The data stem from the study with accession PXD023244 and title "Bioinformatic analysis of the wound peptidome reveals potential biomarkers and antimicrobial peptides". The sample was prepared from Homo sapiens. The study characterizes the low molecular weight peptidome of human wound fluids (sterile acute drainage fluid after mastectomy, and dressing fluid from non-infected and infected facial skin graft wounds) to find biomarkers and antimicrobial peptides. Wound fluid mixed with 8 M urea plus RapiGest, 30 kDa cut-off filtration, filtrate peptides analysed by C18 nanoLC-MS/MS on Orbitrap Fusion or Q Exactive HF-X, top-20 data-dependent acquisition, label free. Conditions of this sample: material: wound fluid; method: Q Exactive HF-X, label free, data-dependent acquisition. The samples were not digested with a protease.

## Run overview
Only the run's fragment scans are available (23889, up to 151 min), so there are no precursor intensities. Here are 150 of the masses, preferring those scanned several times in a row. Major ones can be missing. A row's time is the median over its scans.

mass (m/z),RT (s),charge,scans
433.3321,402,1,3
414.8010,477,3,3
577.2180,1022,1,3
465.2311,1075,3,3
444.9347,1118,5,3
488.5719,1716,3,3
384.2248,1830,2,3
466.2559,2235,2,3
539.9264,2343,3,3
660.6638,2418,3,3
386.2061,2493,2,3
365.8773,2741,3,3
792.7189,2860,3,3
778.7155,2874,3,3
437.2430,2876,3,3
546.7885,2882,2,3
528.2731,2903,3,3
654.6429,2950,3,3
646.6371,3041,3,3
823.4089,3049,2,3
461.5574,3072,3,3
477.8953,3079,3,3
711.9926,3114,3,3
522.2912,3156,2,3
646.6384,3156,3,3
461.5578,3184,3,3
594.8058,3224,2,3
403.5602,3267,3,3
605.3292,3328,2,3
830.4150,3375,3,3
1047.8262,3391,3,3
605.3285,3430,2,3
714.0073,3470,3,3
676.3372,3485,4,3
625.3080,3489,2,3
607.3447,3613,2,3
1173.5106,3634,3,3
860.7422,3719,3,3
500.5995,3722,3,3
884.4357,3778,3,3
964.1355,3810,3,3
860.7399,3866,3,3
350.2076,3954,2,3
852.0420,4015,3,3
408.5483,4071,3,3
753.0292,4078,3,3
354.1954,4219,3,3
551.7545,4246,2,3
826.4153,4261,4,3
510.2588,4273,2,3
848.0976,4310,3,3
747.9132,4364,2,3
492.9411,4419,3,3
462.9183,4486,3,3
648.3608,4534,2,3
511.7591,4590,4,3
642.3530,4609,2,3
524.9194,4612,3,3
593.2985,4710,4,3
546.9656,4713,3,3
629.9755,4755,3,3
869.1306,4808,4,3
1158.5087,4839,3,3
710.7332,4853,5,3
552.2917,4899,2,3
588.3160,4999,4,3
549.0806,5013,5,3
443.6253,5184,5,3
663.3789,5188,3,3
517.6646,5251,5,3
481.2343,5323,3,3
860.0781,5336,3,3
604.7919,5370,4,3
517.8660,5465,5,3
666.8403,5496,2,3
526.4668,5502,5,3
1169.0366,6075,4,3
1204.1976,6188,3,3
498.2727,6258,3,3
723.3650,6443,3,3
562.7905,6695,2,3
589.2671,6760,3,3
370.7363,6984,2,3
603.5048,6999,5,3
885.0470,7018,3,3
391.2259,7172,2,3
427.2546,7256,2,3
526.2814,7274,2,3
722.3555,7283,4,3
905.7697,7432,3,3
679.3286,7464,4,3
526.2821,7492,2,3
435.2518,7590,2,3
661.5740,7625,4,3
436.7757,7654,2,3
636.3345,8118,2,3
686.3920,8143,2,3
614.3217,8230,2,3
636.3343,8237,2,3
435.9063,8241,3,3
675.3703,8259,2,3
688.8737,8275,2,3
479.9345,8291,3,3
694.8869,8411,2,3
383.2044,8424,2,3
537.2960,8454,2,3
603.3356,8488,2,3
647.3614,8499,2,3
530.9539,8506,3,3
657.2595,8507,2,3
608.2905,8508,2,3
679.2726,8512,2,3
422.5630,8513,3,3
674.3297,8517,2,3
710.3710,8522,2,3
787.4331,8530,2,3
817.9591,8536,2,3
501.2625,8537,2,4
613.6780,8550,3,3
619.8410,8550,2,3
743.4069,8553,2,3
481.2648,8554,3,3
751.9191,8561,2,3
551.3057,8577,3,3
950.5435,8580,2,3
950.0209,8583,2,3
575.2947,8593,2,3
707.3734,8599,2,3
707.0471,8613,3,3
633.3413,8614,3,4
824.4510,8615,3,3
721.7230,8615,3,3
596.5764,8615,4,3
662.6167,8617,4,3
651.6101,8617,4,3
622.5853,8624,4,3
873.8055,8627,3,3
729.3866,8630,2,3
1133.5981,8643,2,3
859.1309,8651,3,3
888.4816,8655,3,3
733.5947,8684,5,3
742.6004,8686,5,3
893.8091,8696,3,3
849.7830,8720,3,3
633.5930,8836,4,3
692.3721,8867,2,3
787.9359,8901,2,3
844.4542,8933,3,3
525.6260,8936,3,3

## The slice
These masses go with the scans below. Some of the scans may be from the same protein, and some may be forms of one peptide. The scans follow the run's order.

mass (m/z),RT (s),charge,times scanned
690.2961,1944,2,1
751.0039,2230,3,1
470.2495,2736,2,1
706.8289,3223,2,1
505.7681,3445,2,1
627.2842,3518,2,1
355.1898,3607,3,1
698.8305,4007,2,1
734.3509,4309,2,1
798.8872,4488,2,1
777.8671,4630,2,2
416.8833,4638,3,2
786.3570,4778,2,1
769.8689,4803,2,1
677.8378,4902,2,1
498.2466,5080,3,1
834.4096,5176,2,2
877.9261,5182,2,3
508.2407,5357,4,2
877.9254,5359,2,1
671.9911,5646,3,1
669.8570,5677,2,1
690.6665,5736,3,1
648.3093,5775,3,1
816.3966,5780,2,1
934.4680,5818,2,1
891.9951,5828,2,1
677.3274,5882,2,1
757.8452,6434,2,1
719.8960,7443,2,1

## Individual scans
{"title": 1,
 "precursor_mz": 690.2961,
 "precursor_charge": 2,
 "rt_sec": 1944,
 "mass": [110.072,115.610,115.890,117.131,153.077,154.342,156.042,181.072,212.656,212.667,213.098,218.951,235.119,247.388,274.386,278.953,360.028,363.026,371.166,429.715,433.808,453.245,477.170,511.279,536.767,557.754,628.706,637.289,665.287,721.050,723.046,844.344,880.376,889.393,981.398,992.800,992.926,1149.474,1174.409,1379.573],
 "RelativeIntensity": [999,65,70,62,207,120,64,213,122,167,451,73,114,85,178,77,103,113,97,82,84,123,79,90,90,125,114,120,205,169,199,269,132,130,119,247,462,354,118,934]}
Suggested sequence: [Gln->pyro-Glu]-QVSTHEQSESAHG, 0.99
Peak identities:
imm(H) 110.072
y2 213.098
y4 371.166
a6 637.289
b6 665.287
y8 844.344
b8 880.376
y9 981.398
b11-H2O 1149.474
prec 1379.573

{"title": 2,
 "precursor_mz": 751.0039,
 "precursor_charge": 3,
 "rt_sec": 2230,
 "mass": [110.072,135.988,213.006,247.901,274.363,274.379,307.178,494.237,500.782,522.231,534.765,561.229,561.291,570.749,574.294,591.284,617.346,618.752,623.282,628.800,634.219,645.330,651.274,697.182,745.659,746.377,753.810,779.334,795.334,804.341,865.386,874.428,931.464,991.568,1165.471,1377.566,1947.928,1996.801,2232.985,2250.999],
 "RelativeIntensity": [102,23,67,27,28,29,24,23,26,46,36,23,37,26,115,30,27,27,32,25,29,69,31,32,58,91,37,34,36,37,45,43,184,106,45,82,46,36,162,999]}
Suggested sequence: [Gln->pyro-Glu]-QVSSHEQSESTHGQTAPSTGGR, 0.90
Peak identities:
imm(H) 110.072
a5 494.237
b5 522.231
y11++ 534.765
y6 574.294
a6 623.282
y13++ 628.800
y7 645.330
b6 651.274
y8 746.377
b7 779.334
b15-NH3++ 795.334
y17++ 865.386
y9 874.428
y10 931.464
b11-H2O 1165.471
b13 1377.566
prec 2250.999

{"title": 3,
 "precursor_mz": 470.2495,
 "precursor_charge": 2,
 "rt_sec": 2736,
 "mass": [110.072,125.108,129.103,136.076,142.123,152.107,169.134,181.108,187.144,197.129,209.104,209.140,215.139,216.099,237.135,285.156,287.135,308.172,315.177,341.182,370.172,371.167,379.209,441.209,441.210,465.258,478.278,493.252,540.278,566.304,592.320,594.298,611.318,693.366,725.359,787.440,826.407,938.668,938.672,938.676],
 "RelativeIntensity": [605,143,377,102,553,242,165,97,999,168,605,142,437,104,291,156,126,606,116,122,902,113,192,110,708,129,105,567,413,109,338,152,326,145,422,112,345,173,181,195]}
Suggested sequence: LTNAVAHVD, 0.99
Peak identities:
imm(H) 110.072
AH-CO internal 181.108
a2 187.144
b2-H2O 197.129
AH internal 209.104
HV-CO internal 209.140
b2 215.139
TN internal 216.099
HV internal 237.135
NAV internal 285.156
TNA internal 287.135
VAH internal 308.172
y3 370.172
AVAH internal 379.209
y4 441.210
y5 540.278
y6 611.318
y7 725.359
y8 826.407

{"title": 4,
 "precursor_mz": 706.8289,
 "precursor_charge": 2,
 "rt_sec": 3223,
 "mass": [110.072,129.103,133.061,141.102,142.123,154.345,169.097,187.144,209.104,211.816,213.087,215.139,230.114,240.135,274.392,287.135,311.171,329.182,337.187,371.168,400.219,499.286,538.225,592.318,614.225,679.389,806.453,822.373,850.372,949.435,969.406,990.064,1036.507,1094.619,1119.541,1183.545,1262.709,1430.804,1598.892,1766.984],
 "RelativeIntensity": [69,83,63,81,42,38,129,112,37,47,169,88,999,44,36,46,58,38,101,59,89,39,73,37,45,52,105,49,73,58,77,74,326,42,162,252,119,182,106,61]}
Suggested sequence: LTNAVAHVDDM[Oxidation]PN, 0.99
Peak identities:
imm(H) 110.072
y1 133.061
a2 187.144
AH internal 209.104
y2-NH3 213.087
b2 215.139
y2 230.114
TNA internal 287.135
b3-H2O 311.171
b3 329.182
b4 400.219
b5 499.286
b8 806.453
y8-CH4SO 850.372
y9-CH4SO 949.435
b10 1036.507
b11-CH4SO 1119.541
b11 1183.545

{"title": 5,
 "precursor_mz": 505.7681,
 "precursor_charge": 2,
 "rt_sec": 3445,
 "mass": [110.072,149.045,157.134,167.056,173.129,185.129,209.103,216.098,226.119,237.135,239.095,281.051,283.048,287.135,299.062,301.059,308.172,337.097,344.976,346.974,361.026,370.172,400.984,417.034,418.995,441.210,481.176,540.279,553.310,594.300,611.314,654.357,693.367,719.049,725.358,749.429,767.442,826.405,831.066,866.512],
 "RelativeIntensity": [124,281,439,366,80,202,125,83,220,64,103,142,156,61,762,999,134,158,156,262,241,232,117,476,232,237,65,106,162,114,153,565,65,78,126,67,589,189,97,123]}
Compared with scan 3, this peptide measures about 71.04 Da heavier. Recurring here: that scan's y3, y4, y5, y6, y7 and y8.
Suggested sequence: ALTNAVAHVD, 0.99
Peak identities:
imm(H) 110.072
a2 157.134
b2 185.129
TNA internal 287.135
VAH internal 308.172
y3 370.172
y4 441.210
y5 540.279
y6 611.314
y7 725.358
y8 826.405

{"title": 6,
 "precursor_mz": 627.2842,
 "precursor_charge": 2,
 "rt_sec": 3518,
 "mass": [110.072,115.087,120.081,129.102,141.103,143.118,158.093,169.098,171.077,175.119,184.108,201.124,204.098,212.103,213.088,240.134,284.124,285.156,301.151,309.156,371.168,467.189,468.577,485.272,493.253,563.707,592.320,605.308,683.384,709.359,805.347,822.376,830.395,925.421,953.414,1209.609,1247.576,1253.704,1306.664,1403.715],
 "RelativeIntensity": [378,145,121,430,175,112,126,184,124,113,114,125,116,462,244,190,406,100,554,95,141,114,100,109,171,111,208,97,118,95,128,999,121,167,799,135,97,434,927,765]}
Suggested sequence: NAVAHVDDMPNA, 0.99
Peak identities:
imm(H) 110.072
a2 158.093
y2 204.098
y3-NH3 284.124
b3 285.156
y3 301.151
HVDD internal 467.189
b5 493.253
b6 592.320
b8-NH3 805.347
b8 822.376
a9 925.421
b9 953.414

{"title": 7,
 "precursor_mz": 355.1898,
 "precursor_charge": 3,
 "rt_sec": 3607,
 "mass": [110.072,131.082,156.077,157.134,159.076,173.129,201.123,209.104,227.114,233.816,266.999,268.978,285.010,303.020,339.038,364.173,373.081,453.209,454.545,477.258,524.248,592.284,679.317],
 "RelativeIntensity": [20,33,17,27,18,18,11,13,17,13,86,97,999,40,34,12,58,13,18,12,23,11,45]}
Suggested sequence: LSALSDLHAH, 0.90
Peak identities:
imm(H) 110.072
y1 156.077
a2 173.129
b2 201.123
y2-H2O 209.104
y2 227.114
y3 364.173
y4 477.258
y5 592.284
y6 679.317

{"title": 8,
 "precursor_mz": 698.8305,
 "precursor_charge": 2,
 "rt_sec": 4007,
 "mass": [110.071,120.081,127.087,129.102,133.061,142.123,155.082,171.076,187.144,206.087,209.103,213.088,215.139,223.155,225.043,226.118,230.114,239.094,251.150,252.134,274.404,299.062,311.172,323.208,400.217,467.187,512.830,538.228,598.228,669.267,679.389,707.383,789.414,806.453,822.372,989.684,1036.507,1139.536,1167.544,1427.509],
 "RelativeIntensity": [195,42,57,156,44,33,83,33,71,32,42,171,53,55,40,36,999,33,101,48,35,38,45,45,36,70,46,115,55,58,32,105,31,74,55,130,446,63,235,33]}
Compared with scan 4, this peptide measures about 16.00 Da lighter. Recurring here: that scan's b2, b4, b8, b10, y1 and y2. Shifted by that mass: that scan's b11 to 1167.544.
Suggested sequence: LTNAVAHVDDMPN, 0.99
Peak identities:
imm(H) 110.071
y1 133.061
a2 187.144
AH internal 209.103
y2-NH3 213.088
b2 215.139
y2 230.114
b3-H2O 311.172
b4 400.217
HVDD internal 467.187
a7 679.389
b7 707.383
b8 806.453
b10 1036.507
b11 1167.544

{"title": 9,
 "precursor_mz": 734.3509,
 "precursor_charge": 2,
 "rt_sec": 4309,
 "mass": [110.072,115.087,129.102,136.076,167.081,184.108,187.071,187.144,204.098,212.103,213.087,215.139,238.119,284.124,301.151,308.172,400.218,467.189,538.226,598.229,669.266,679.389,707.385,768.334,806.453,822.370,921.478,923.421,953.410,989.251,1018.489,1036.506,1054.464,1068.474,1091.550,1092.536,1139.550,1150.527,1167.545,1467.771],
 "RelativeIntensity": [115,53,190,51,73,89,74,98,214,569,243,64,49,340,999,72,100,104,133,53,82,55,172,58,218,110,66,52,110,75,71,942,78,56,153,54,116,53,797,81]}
Compared with scan 8, this peptide measures about 71.04 Da heavier. Recurring here: that scan's b2, b4, b7, b8, b10 and b11. Shifted by that mass: that scan's y1 to 204.098 (y2 here), y2 to 301.151 (y3 here).
Suggested sequence: LTNAVAHVDDMPNA, 0.99
Peak identities:
imm(H) 110.072
PN-CO internal 184.108
y2-NH3 187.071
a2 187.144
y2 204.098
PN internal 212.103
b2 215.139
y3-NH3 284.124
y3 301.151
VAH internal 308.172
b4 400.218
HVDD internal 467.189
a7 679.389
b7 707.385
b8 806.453
b9 921.478
b10-H2O 1018.489
b10 1036.506
y10 1068.474
a11 1139.550
b11-NH3 1150.527
b11 1167.545

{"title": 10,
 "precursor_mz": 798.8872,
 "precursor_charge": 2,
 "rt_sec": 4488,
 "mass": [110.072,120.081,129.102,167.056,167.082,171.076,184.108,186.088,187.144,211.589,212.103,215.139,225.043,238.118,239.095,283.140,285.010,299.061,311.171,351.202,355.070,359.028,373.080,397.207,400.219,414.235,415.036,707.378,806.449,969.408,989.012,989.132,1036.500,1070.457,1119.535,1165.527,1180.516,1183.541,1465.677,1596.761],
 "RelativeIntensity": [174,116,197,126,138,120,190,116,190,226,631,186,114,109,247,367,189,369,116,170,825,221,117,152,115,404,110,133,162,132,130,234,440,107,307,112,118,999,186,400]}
Against scan 4, this peptide measures about 184.12 Da heavier. The peaks in common include that scan's b2, b4, b8, b10 and b11. Moved by the same mass: that scan's y2 to 414.235 (y4 here).
Suggested sequence: LTNAVAHVDDM[Oxidation]PNAL, 0.99
Peak identities:
imm(H) 110.072
a2 187.144
b2 215.139
PNA internal 283.140
b3-H2O 311.171
y4-NH3 397.207
b4 400.219
y4 414.235
b7 707.378
b8 806.449
b10 1036.500
b11-CH4SO 1119.535
b11-H2O 1165.527
b11 1183.541
b14 1465.677
prec 1596.761

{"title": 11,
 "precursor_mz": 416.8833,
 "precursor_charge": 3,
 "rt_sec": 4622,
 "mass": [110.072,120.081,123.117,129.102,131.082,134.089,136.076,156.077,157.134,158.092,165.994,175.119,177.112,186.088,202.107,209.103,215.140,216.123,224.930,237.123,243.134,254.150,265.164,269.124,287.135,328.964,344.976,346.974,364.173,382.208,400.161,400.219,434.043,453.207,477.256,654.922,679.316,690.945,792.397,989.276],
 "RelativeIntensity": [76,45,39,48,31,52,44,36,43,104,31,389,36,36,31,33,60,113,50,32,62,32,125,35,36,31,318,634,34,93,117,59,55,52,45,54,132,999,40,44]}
Against scan 7, this peptide measures about 185.08 Da heavier. Shared peaks include scan 7's y1, y3, y4 and y6.
Suggested sequence: NALSALSDLHAH, 0.90
Peak identities:
imm(H) 110.072
y1 156.077
a2 158.092
b2 186.088
y2-H2O 209.103
y3 364.173
y4 477.256
y6 679.316
y7 792.397

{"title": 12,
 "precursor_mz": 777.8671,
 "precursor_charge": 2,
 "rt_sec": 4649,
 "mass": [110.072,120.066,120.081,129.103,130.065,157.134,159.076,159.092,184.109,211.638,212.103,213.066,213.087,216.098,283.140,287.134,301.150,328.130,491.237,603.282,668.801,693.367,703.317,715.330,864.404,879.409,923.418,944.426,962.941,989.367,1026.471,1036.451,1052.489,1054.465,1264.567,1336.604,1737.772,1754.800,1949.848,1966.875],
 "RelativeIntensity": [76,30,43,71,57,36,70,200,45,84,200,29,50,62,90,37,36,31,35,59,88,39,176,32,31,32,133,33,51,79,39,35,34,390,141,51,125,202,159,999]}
Suggested sequence: TNAVAHVDDMPNALS, 0.90
Peak identities:
imm(H) 110.072
b2 216.098
PNA internal 283.140
b3 287.134
b13++ 668.801
b7 693.367
b9 923.418
a10 1026.471
b10-H2O 1036.451
b10 1054.465
b13 1336.604

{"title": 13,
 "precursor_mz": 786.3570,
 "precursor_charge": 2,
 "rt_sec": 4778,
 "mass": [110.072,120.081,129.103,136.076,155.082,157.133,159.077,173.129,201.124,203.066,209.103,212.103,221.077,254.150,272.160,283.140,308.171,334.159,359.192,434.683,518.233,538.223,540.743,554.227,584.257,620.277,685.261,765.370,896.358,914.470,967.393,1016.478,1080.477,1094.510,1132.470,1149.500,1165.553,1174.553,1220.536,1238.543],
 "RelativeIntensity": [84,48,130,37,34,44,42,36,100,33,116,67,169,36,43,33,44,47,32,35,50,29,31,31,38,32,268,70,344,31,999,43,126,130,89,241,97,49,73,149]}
Suggested sequence: AHVDDM[Oxidation]PNALSALSD, 0.99
Peak identities:
imm(H) 110.072
SA internal 159.077
LS-CO internal 173.129
LS internal 201.124
y2-H2O 203.066
b2 209.103
PN internal 212.103
y2 221.077
ALS-H2O internal 254.150
ALS internal 272.160
PNA internal 283.140
b3 308.171
y3 334.159
SALS internal 359.192
b5 538.223
b10++ 540.743
b11++ 584.257
b6 685.261
b8 896.358
b9 967.393
y10-H2O 1016.478
b10 1080.477
y11 1149.500
b12-CH4SO 1174.553
b12-H2O 1220.536
b12 1238.543

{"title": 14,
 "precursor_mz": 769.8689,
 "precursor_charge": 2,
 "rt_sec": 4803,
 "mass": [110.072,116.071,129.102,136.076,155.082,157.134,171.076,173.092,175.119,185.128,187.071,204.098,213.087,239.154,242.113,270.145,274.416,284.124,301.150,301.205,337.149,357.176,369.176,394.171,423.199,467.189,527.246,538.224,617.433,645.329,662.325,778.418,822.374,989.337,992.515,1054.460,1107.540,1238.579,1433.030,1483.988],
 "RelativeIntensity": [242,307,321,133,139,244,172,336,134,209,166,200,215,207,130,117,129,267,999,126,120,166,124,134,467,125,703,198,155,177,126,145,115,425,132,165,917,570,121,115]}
Compared with scan 9, this peptide measures about 71.04 Da heavier. Recurring here: that scan's y2 and y3. Moved by the same mass: that scan's b7 to 778.418 (b8 here), b9 to 992.515 (b10 here), b10 to 1107.540 (b11 here), b11 to 1238.579 (b12 here).
Suggested sequence: ALTNAVAHVDDMPNA, 0.90
Peak identities:
imm(H) 110.072
a2 157.134
b2 185.128
y2-NH3 187.071
y2 204.098
y3-NH3 284.124
y3 301.150
AHVD internal 423.199
HVDD internal 467.189
b8 778.418
b10 992.515
b11 1107.540
b12 1238.579

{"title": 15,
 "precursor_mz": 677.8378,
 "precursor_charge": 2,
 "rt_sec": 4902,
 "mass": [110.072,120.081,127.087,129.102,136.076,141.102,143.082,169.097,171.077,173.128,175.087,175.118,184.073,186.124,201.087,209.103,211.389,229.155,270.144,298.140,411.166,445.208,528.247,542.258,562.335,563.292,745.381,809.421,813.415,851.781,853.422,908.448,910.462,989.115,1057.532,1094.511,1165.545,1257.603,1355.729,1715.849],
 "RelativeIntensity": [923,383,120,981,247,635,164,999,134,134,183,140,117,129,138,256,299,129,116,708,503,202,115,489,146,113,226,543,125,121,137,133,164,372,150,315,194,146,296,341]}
Suggested sequence: PAEFTPAVHASLD, 0.99
Peak identities:
imm(H) 110.072
imm(F) 120.081
a2 141.102
b2 169.097
AE internal 201.087
HA internal 209.103
a3 270.144
b3 298.140
b4 445.208
b5-H2O 528.247
y5 542.258
PAVHAS internal 563.292
y8 809.421
b8 813.415
y9 910.462
y10 1057.532
y12 1257.603

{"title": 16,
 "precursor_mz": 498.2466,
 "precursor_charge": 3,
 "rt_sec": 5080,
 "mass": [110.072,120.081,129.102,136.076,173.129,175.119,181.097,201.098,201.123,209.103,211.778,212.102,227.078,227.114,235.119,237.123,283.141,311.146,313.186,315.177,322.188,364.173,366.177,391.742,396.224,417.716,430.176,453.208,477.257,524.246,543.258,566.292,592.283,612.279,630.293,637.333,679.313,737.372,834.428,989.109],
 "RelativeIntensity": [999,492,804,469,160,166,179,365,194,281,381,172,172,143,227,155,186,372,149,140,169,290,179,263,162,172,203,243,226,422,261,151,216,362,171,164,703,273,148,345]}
Compared with scan 11, this peptide measures about 244.09 Da heavier. Shared peaks include scan 11's y3, y4 and y6. Shifted by that mass: scan 11's b2 to 430.176 (b4 here).
Suggested sequence: M[Oxidation]PNALSALSDLHAH, 0.99
Peak identities:
imm(H) 110.072
b2-CH4SO 181.097
y2-H2O 209.103
y2 227.114
PNA internal 283.141
LHA internal 322.188
y3 364.173
b4-CH4SO 366.177
PNAL internal 396.224
b4 430.176
SDLH internal 453.208
y4 477.257
b5 543.258
b6-CH4SO 566.292
y5 592.283
b6-H2O 612.279
b6 630.293
b7-CH4SO 637.333
y6 679.313

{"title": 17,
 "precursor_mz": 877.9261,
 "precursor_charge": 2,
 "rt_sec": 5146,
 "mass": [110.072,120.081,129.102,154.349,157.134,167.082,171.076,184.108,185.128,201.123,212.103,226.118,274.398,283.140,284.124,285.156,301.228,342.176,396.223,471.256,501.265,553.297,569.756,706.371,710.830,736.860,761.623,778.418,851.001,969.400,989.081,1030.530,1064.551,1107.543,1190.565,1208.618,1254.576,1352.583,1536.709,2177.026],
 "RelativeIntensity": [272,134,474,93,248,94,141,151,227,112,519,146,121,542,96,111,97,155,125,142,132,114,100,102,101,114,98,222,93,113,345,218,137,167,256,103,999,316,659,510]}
Against scan 14, this peptide measures about 216.11 Da heavier. The peaks in common include scan 14's b2, b8 and b11.
Suggested sequence: ALTNAVAHVDDM[Oxidation]PNALS, 0.90
Peak identities:
imm(H) 110.072
a2 157.134
b2 185.128
y2-H2O 201.123
PNA internal 283.140
NAV internal 285.156
PNAL internal 396.223
b5 471.256
y5 501.265
b6-NH3 553.297
b8 778.418
b11 1107.543
b12 1254.576
b15 1536.709

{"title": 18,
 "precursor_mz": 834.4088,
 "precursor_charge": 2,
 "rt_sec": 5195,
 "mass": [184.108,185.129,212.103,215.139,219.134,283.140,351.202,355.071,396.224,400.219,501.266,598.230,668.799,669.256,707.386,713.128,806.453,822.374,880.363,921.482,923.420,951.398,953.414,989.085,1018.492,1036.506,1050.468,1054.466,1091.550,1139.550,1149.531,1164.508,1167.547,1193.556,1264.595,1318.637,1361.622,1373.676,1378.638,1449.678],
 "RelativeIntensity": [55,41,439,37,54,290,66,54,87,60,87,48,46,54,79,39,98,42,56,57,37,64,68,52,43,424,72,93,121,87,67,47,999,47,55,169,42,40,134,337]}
Compared with scan 12, this peptide measures about 113.08 Da heavier. Moved by the same mass: scan 12's b3 to 400.219 (b4 here), b7 to 806.453 (b8 here), b9 to 1036.506 (b10 here), b10 to 1167.547 (b11 here), b13 to 1449.678 (b14 here).
Suggested sequence: LTNAVAHVDDMPNALS, 0.99
Peak identities:
PN-CO internal 184.108
AL internal 185.129
PN internal 212.103
b2 215.139
y2 219.134
PNA internal 283.140
PNAL internal 396.224
b4 400.219
y5 501.266
b7 707.386
b8 806.453
b9 921.482
b10-H2O 1018.492
b10 1036.506
a11 1139.550
b11-H2O 1149.531
b11 1167.547
b12 1264.595
b13-NH3 1361.622
b13 1378.638
b14 1449.678

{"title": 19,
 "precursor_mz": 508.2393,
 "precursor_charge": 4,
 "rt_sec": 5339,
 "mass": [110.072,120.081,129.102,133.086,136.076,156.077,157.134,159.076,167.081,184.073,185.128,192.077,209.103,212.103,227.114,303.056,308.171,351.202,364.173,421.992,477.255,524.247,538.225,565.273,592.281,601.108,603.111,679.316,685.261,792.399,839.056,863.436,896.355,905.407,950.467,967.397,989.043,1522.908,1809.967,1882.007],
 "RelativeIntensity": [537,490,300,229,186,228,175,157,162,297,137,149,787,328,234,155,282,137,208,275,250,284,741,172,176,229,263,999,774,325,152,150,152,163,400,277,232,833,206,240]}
Relative to scan 13, the neutral mass is about 458.23 Da heavier. Recurring here: scan 13's b2, b3, b5, b6, b8 and b9. Shifted by that mass: scan 13's y2 to 679.316 (y6 here), y3 to 792.399 (y7 here).
Suggested sequence: AHVDDM[Oxidation]PNALSALSDLHAH, 0.99
Peak identities:
imm(H) 110.072
y1 156.077
AL-CO internal 157.134
SA internal 159.076
AL internal 185.128
b2 209.103
b4++ 212.103
y2 227.114
b3 308.171
y3 364.173
y4 477.255
b5 538.225
y5 592.281
y6 679.316
b6 685.261
y7 792.399
y8 863.436
b8 896.355
y9 950.467
b9 967.397

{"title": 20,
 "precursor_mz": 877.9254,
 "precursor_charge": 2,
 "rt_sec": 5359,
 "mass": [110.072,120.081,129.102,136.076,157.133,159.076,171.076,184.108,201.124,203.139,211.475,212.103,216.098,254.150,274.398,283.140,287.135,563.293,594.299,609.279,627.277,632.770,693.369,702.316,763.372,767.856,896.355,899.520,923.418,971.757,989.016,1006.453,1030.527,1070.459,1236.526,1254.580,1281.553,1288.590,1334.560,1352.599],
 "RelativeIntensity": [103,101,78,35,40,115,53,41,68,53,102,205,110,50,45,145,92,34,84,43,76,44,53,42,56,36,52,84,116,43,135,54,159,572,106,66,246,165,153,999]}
Compared with scan 12, this peptide measures about 200.12 Da heavier. The peaks in common include scan 12's b2, b3, b7 and b9.
Suggested sequence: TNAVAHVDDM[Oxidation]PNALSAL, 0.99
Peak identities:
imm(H) 110.072
SA internal 159.076
PN-CO internal 184.108
LS internal 201.124
y2 203.139
PN internal 212.103
b2 216.098
PNA internal 283.140
b3 287.135
b6 594.299
b12-NH3++ 632.770
b7 693.369
b15-H2O++ 767.856
b9 923.418
b10-CH4SO 1006.453
b10 1070.459
b12 1281.553
b13-CH4SO 1288.590
b13 1352.599

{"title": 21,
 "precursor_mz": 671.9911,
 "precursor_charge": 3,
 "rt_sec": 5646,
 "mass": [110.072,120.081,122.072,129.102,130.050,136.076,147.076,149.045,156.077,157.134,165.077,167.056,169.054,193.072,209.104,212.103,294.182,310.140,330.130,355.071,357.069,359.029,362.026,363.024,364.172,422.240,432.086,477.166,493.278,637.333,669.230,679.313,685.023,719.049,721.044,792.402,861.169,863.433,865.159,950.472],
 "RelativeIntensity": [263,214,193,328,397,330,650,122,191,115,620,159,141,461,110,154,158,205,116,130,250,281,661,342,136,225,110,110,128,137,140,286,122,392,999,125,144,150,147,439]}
Relative to scan 19, the neutral mass is about 15.98 Da lighter. The peaks in common include that scan's b2, b4++, y1, y3, y6, y7, y8 and y9.
Suggested sequence: AHVDDMPNALSALSDLHAH, 0.90
Peak identities:
imm(H) 110.072
y1 156.077
b2 209.104
b4++ 212.103
y3 364.172
y6 679.313
y7 792.402
y8 863.433
y9 950.472

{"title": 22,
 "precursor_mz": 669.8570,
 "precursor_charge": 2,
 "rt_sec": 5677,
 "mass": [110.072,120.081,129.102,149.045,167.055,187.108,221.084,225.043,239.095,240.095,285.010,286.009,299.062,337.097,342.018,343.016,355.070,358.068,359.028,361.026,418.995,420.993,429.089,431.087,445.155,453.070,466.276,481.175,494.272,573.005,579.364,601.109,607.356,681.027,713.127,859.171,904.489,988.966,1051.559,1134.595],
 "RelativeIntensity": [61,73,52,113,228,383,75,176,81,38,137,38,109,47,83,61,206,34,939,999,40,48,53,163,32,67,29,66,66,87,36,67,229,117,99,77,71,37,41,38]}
Suggested sequence: TLAAHLPAEFTPA, 0.90
Peak identities:
imm(H) 110.072
imm(F) 120.081
y2 187.108
a5 466.276
b5 494.272
a6 579.364
b6 607.356
b9 904.489
b10 1051.559
b11-H2O 1134.595

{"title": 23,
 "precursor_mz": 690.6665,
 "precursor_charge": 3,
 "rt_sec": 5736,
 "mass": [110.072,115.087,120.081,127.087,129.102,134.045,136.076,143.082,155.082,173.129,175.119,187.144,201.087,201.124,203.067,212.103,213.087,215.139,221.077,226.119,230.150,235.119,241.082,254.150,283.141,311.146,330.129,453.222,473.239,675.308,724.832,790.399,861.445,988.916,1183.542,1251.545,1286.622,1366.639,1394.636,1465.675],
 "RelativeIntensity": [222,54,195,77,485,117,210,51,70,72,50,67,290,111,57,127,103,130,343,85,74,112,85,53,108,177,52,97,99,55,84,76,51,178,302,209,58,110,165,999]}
Compared with scan 10, the neutral mass is about 473.22 Da heavier. Recurring here: that scan's b2, b11 and b14.
Suggested sequence: LTNAVAHVDDM[Oxidation]PNALSALSD, 0.90
Peak identities:
imm(H) 110.072
y1 134.045
LS-CO internal 173.129
a2 187.144
LS internal 201.124
y2-H2O 203.067
PN internal 212.103
b2 215.139
y2 221.077
PNA internal 283.141
VDD internal 330.129
b14-NH3++ 724.832
y8 790.399
b11 1183.542
a13 1366.639
b13 1394.636
b14 1465.675

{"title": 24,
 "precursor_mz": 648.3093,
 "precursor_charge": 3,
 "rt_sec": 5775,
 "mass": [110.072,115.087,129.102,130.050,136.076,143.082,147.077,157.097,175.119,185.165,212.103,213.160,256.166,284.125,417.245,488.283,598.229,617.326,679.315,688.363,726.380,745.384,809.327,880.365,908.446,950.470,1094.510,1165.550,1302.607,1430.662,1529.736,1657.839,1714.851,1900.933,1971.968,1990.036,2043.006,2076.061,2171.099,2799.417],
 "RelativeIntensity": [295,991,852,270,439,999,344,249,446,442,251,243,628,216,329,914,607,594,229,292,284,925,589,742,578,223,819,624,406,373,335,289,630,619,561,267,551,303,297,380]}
Compared with scan 19, the neutral mass is about 87.02 Da lighter. Recurring here: scan 19's y6 and y9. Moved by the same mass: that scan's b6 to 598.229 (b5 here), b8 to 809.327 (b7 here), b9 to 880.365 (b8 here).
Suggested sequence: HVDDMPNALSALSDLHAH, 0.90
Peak identities:
imm(H) 110.072
b5 598.229
y6 679.315
b7 809.327
b8 880.365
y9 950.470

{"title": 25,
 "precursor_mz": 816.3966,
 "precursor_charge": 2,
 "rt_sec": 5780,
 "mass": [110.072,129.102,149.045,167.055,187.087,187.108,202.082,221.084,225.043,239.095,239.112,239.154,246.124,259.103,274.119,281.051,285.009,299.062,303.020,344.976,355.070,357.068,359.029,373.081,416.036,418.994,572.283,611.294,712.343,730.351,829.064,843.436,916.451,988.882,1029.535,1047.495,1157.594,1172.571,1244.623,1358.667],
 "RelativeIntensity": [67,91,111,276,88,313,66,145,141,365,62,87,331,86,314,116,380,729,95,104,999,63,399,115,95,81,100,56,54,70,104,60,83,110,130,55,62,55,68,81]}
Suggested sequence: SWNSGALTSGVHTFPA, 0.90
Peak identities:
imm(H) 110.072
y2 187.108
a2 246.124
NSG internal 259.103
b2 274.119
y5 572.283
y9 916.451
y10 1029.535
y12 1157.594
y13 1244.623
y14 1358.667

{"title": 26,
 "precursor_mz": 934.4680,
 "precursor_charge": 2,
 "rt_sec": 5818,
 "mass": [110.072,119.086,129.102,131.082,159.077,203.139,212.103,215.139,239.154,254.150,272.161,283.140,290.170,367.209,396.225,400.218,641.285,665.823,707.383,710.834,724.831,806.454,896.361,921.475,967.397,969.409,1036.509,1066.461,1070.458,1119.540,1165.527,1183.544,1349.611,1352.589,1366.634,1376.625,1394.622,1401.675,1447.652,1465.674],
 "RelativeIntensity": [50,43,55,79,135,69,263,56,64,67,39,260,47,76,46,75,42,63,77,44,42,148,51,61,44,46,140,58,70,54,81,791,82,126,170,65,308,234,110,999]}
Against scan 20, this peptide measures about 113.09 Da heavier. Recurring here: that scan's y2. Shifted by that mass: that scan's b3 to 400.218 (b4 here), b6 to 707.383 (b7 here), b7 to 806.454 (b8 here), b9 to 1036.509 (b10 here), b10 to 1183.544 (b11 here).
Suggested sequence: LTNAVAHVDDM[Oxidation]PNALSAL, 0.99
Peak identities:
imm(H) 110.072
SA-CO internal 131.082
SA internal 159.077
y2 203.139
PN internal 212.103
b2 215.139
y3-H2O 272.161
PNA internal 283.140
y3 290.170
PNAL internal 396.225
b4 400.218
y12-NH3++ 641.285
b7 707.383
b14-NH3++ 724.831
b8 806.454
b9 921.475
b10 1036.509
b11-CH4SO 1119.540
b11-H2O 1165.527
b11 1183.544
a13 1366.634
b13-H2O 1376.625
b13 1394.622
b14-CH4SO 1401.675
b14-H2O 1447.652
b14 1465.674

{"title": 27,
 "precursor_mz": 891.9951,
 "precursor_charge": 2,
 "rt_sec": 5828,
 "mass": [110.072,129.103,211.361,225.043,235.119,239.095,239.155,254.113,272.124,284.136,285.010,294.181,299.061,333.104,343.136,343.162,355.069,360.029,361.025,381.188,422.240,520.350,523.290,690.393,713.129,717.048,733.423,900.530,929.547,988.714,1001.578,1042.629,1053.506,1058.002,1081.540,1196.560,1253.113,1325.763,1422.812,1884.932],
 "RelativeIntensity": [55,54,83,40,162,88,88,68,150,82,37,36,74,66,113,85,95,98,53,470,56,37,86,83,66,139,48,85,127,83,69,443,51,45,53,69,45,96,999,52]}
Suggested sequence: STTAPPVQTPLPVIPHQ, 0.90
Peak identities:
imm(H) 110.072
PH internal 235.119
b3-H2O 272.124
y2 284.136
PPV internal 294.181
b4-H2O 343.162
y3 381.188
PPVQ internal 422.240
PLPVI internal 520.350
PPVQT internal 523.290
y6 690.393
y8 900.530
y9 1001.578
y12 1325.763
y13 1422.812

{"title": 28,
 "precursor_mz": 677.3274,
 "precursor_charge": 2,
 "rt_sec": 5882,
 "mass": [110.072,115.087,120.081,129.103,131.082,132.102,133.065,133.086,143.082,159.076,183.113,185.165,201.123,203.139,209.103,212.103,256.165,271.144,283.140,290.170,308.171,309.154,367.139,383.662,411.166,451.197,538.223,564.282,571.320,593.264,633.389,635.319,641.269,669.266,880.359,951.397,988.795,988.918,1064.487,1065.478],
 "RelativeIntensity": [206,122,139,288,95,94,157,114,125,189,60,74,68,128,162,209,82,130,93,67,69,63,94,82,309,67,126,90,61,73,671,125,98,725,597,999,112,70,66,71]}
Relative to scan 13, the neutral mass is about 218.06 Da lighter. The peaks in common include scan 13's b2, b3 and b5.
Suggested sequence: AHVDDMPNALSAL, 0.99
Peak identities:
imm(H) 110.072
SA-CO internal 131.082
y1 132.102
SA internal 159.076
LS-H2O internal 183.113
LS internal 201.123
y2 203.139
b2 209.103
PN internal 212.103
PNA internal 283.140
y3 290.170
b3 308.171
b7++ 383.662
b5 538.223
a6 641.269
b6 669.266
b8 880.359
b9 951.397
b10 1064.487

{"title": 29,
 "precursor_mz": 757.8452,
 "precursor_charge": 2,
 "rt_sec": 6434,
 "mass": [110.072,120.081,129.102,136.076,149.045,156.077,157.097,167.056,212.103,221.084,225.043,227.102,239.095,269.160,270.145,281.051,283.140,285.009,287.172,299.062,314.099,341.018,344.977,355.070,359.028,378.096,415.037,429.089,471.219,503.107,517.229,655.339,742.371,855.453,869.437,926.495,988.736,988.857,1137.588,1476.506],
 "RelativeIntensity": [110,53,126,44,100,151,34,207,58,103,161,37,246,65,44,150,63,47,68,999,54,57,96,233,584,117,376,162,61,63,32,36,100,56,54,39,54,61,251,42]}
Suggested sequence: DDM[Oxidation]PNALSALSDLH, 0.99
Peak identities:
imm(H) 110.072
y1 156.077
y2 269.160
b3-CH4SO 314.099
b3 378.096
y4 471.219
y6 655.339
y7 742.371
y8 855.453
y9 926.495
y11 1137.588

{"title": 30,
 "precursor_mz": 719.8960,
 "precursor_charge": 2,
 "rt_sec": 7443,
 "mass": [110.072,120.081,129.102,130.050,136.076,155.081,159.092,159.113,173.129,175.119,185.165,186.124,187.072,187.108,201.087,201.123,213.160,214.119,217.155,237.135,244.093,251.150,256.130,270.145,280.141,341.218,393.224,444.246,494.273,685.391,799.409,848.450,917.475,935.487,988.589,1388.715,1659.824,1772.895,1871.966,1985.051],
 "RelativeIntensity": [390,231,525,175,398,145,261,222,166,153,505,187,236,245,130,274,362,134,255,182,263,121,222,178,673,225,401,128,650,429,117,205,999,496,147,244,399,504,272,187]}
Suggested sequence: VLQSSGLYSLSSVV, 0.90
Peak identities:
imm(Y) 136.076
a2 185.165
b2 213.160
y2 217.155
b3 341.218
b7 685.391
b8 848.450
b9-H2O 917.475
b9 935.487

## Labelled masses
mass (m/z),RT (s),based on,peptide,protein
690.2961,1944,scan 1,[Gln->pyro-Glu]-QVSTHEQSESAHG,FLG
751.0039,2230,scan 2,[Gln->pyro-Glu]-QVSSHEQSESTHGQTAPSTGGR,FLG
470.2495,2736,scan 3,LTNAVAHVD,HBA1 (or a close relative)
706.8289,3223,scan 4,LTNAVAHVDDM[Oxidation]PN,HBA1 (or a close relative)
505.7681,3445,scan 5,ALTNAVAHVD,HBA1 (or a close relative)
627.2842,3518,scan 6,NAVAHVDDMPNA,HBA1 (or a close relative)
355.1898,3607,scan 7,LSALSDLHAH,HBA1 (or a close relative)
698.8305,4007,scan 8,LTNAVAHVDDMPN,HBA1 (or a close relative)
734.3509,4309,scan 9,LTNAVAHVDDMPNA,HBA1 (or a close relative)
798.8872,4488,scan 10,LTNAVAHVDDM[Oxidation]PNAL,HBA1 (or a close relative)
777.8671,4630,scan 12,TNAVAHVDDMPNALS,HBA1 (or a close relative)
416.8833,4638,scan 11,NALSALSDLHAH,HBA1 (or a close relative)
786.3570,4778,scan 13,AHVDDM[Oxidation]PNALSALSD,HBA1 (or a close relative)
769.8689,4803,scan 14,ALTNAVAHVDDMPNA,HBA1 (or a close relative)
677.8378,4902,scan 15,PAEFTPAVHASLD,HBA1 (or a close relative)
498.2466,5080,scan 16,M[Oxidation]PNALSALSDLHAH,HBA1 (or a close relative)
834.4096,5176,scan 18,LTNAVAHVDDMPNALS,HBA1 (or a close relative)
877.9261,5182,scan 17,ALTNAVAHVDDM[Oxidation]PNALS,HBA1 (or a close relative)
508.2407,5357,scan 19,AHVDDM[Oxidation]PNALSALSDLHAH,HBA1 (or a close relative)
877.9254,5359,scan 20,TNAVAHVDDM[Oxidation]PNALSAL,HBA1 (or a close relative)
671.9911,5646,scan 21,AHVDDMPNALSALSDLHAH,HBA1 (or a close relative)
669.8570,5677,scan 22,TLAAHLPAEFTPA,HBA1 (or a close relative)
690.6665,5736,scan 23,LTNAVAHVDDM[Oxidation]PNALSALSD,HBA1 (or a close relative)
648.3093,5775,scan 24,HVDDMPNALSALSDLHAH,HBA1 (or a close relative)
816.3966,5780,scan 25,SWNSGALTSGVHTFPA,Immunoglobulin gamma-1 heavy chain (P0DOX5) (or a close relative)
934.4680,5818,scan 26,LTNAVAHVDDM[Oxidation]PNALSAL,HBA1 (or a close relative)
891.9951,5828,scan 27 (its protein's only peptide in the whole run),STTAPPVQTPLPVIPHQ,LDB3 (rests on one peptide)
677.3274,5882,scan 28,AHVDDMPNALSAL,HBA1 (or a close relative)
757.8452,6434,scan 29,DDM[Oxidation]PNALSALSDLH,HBA1 (or a close relative)
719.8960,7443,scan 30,VLQSSGLYSLSSVV,Immunoglobulin gamma-1 heavy chain (P0DOX5) (or a close relative)

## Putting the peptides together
- Scans 1 and 2: 2 peptides of Filaggrin (FLG, P20930). These scans cover residues 1120-1132 and 1444-1465 of its 4061 residues.
- Scans 3, 4, 5, 6, 7, 8, 9, 10, 11, 12, 13, 14, 15, 16, 17, 18, 19, 20, 21, 22, 23, 24, 26, 28 and 29: 23 peptides of Hemoglobin subunit alpha (HBA1, P69905). These scans cover residues 66-90 and 109-127 of its 142 residues.
- Scans 25 and 30: 2 peptides of Immunoglobulin gamma-1 heavy chain (P0DOX5). These scans cover residues 159-188 of its 449 residues. Each could also come from a close relative.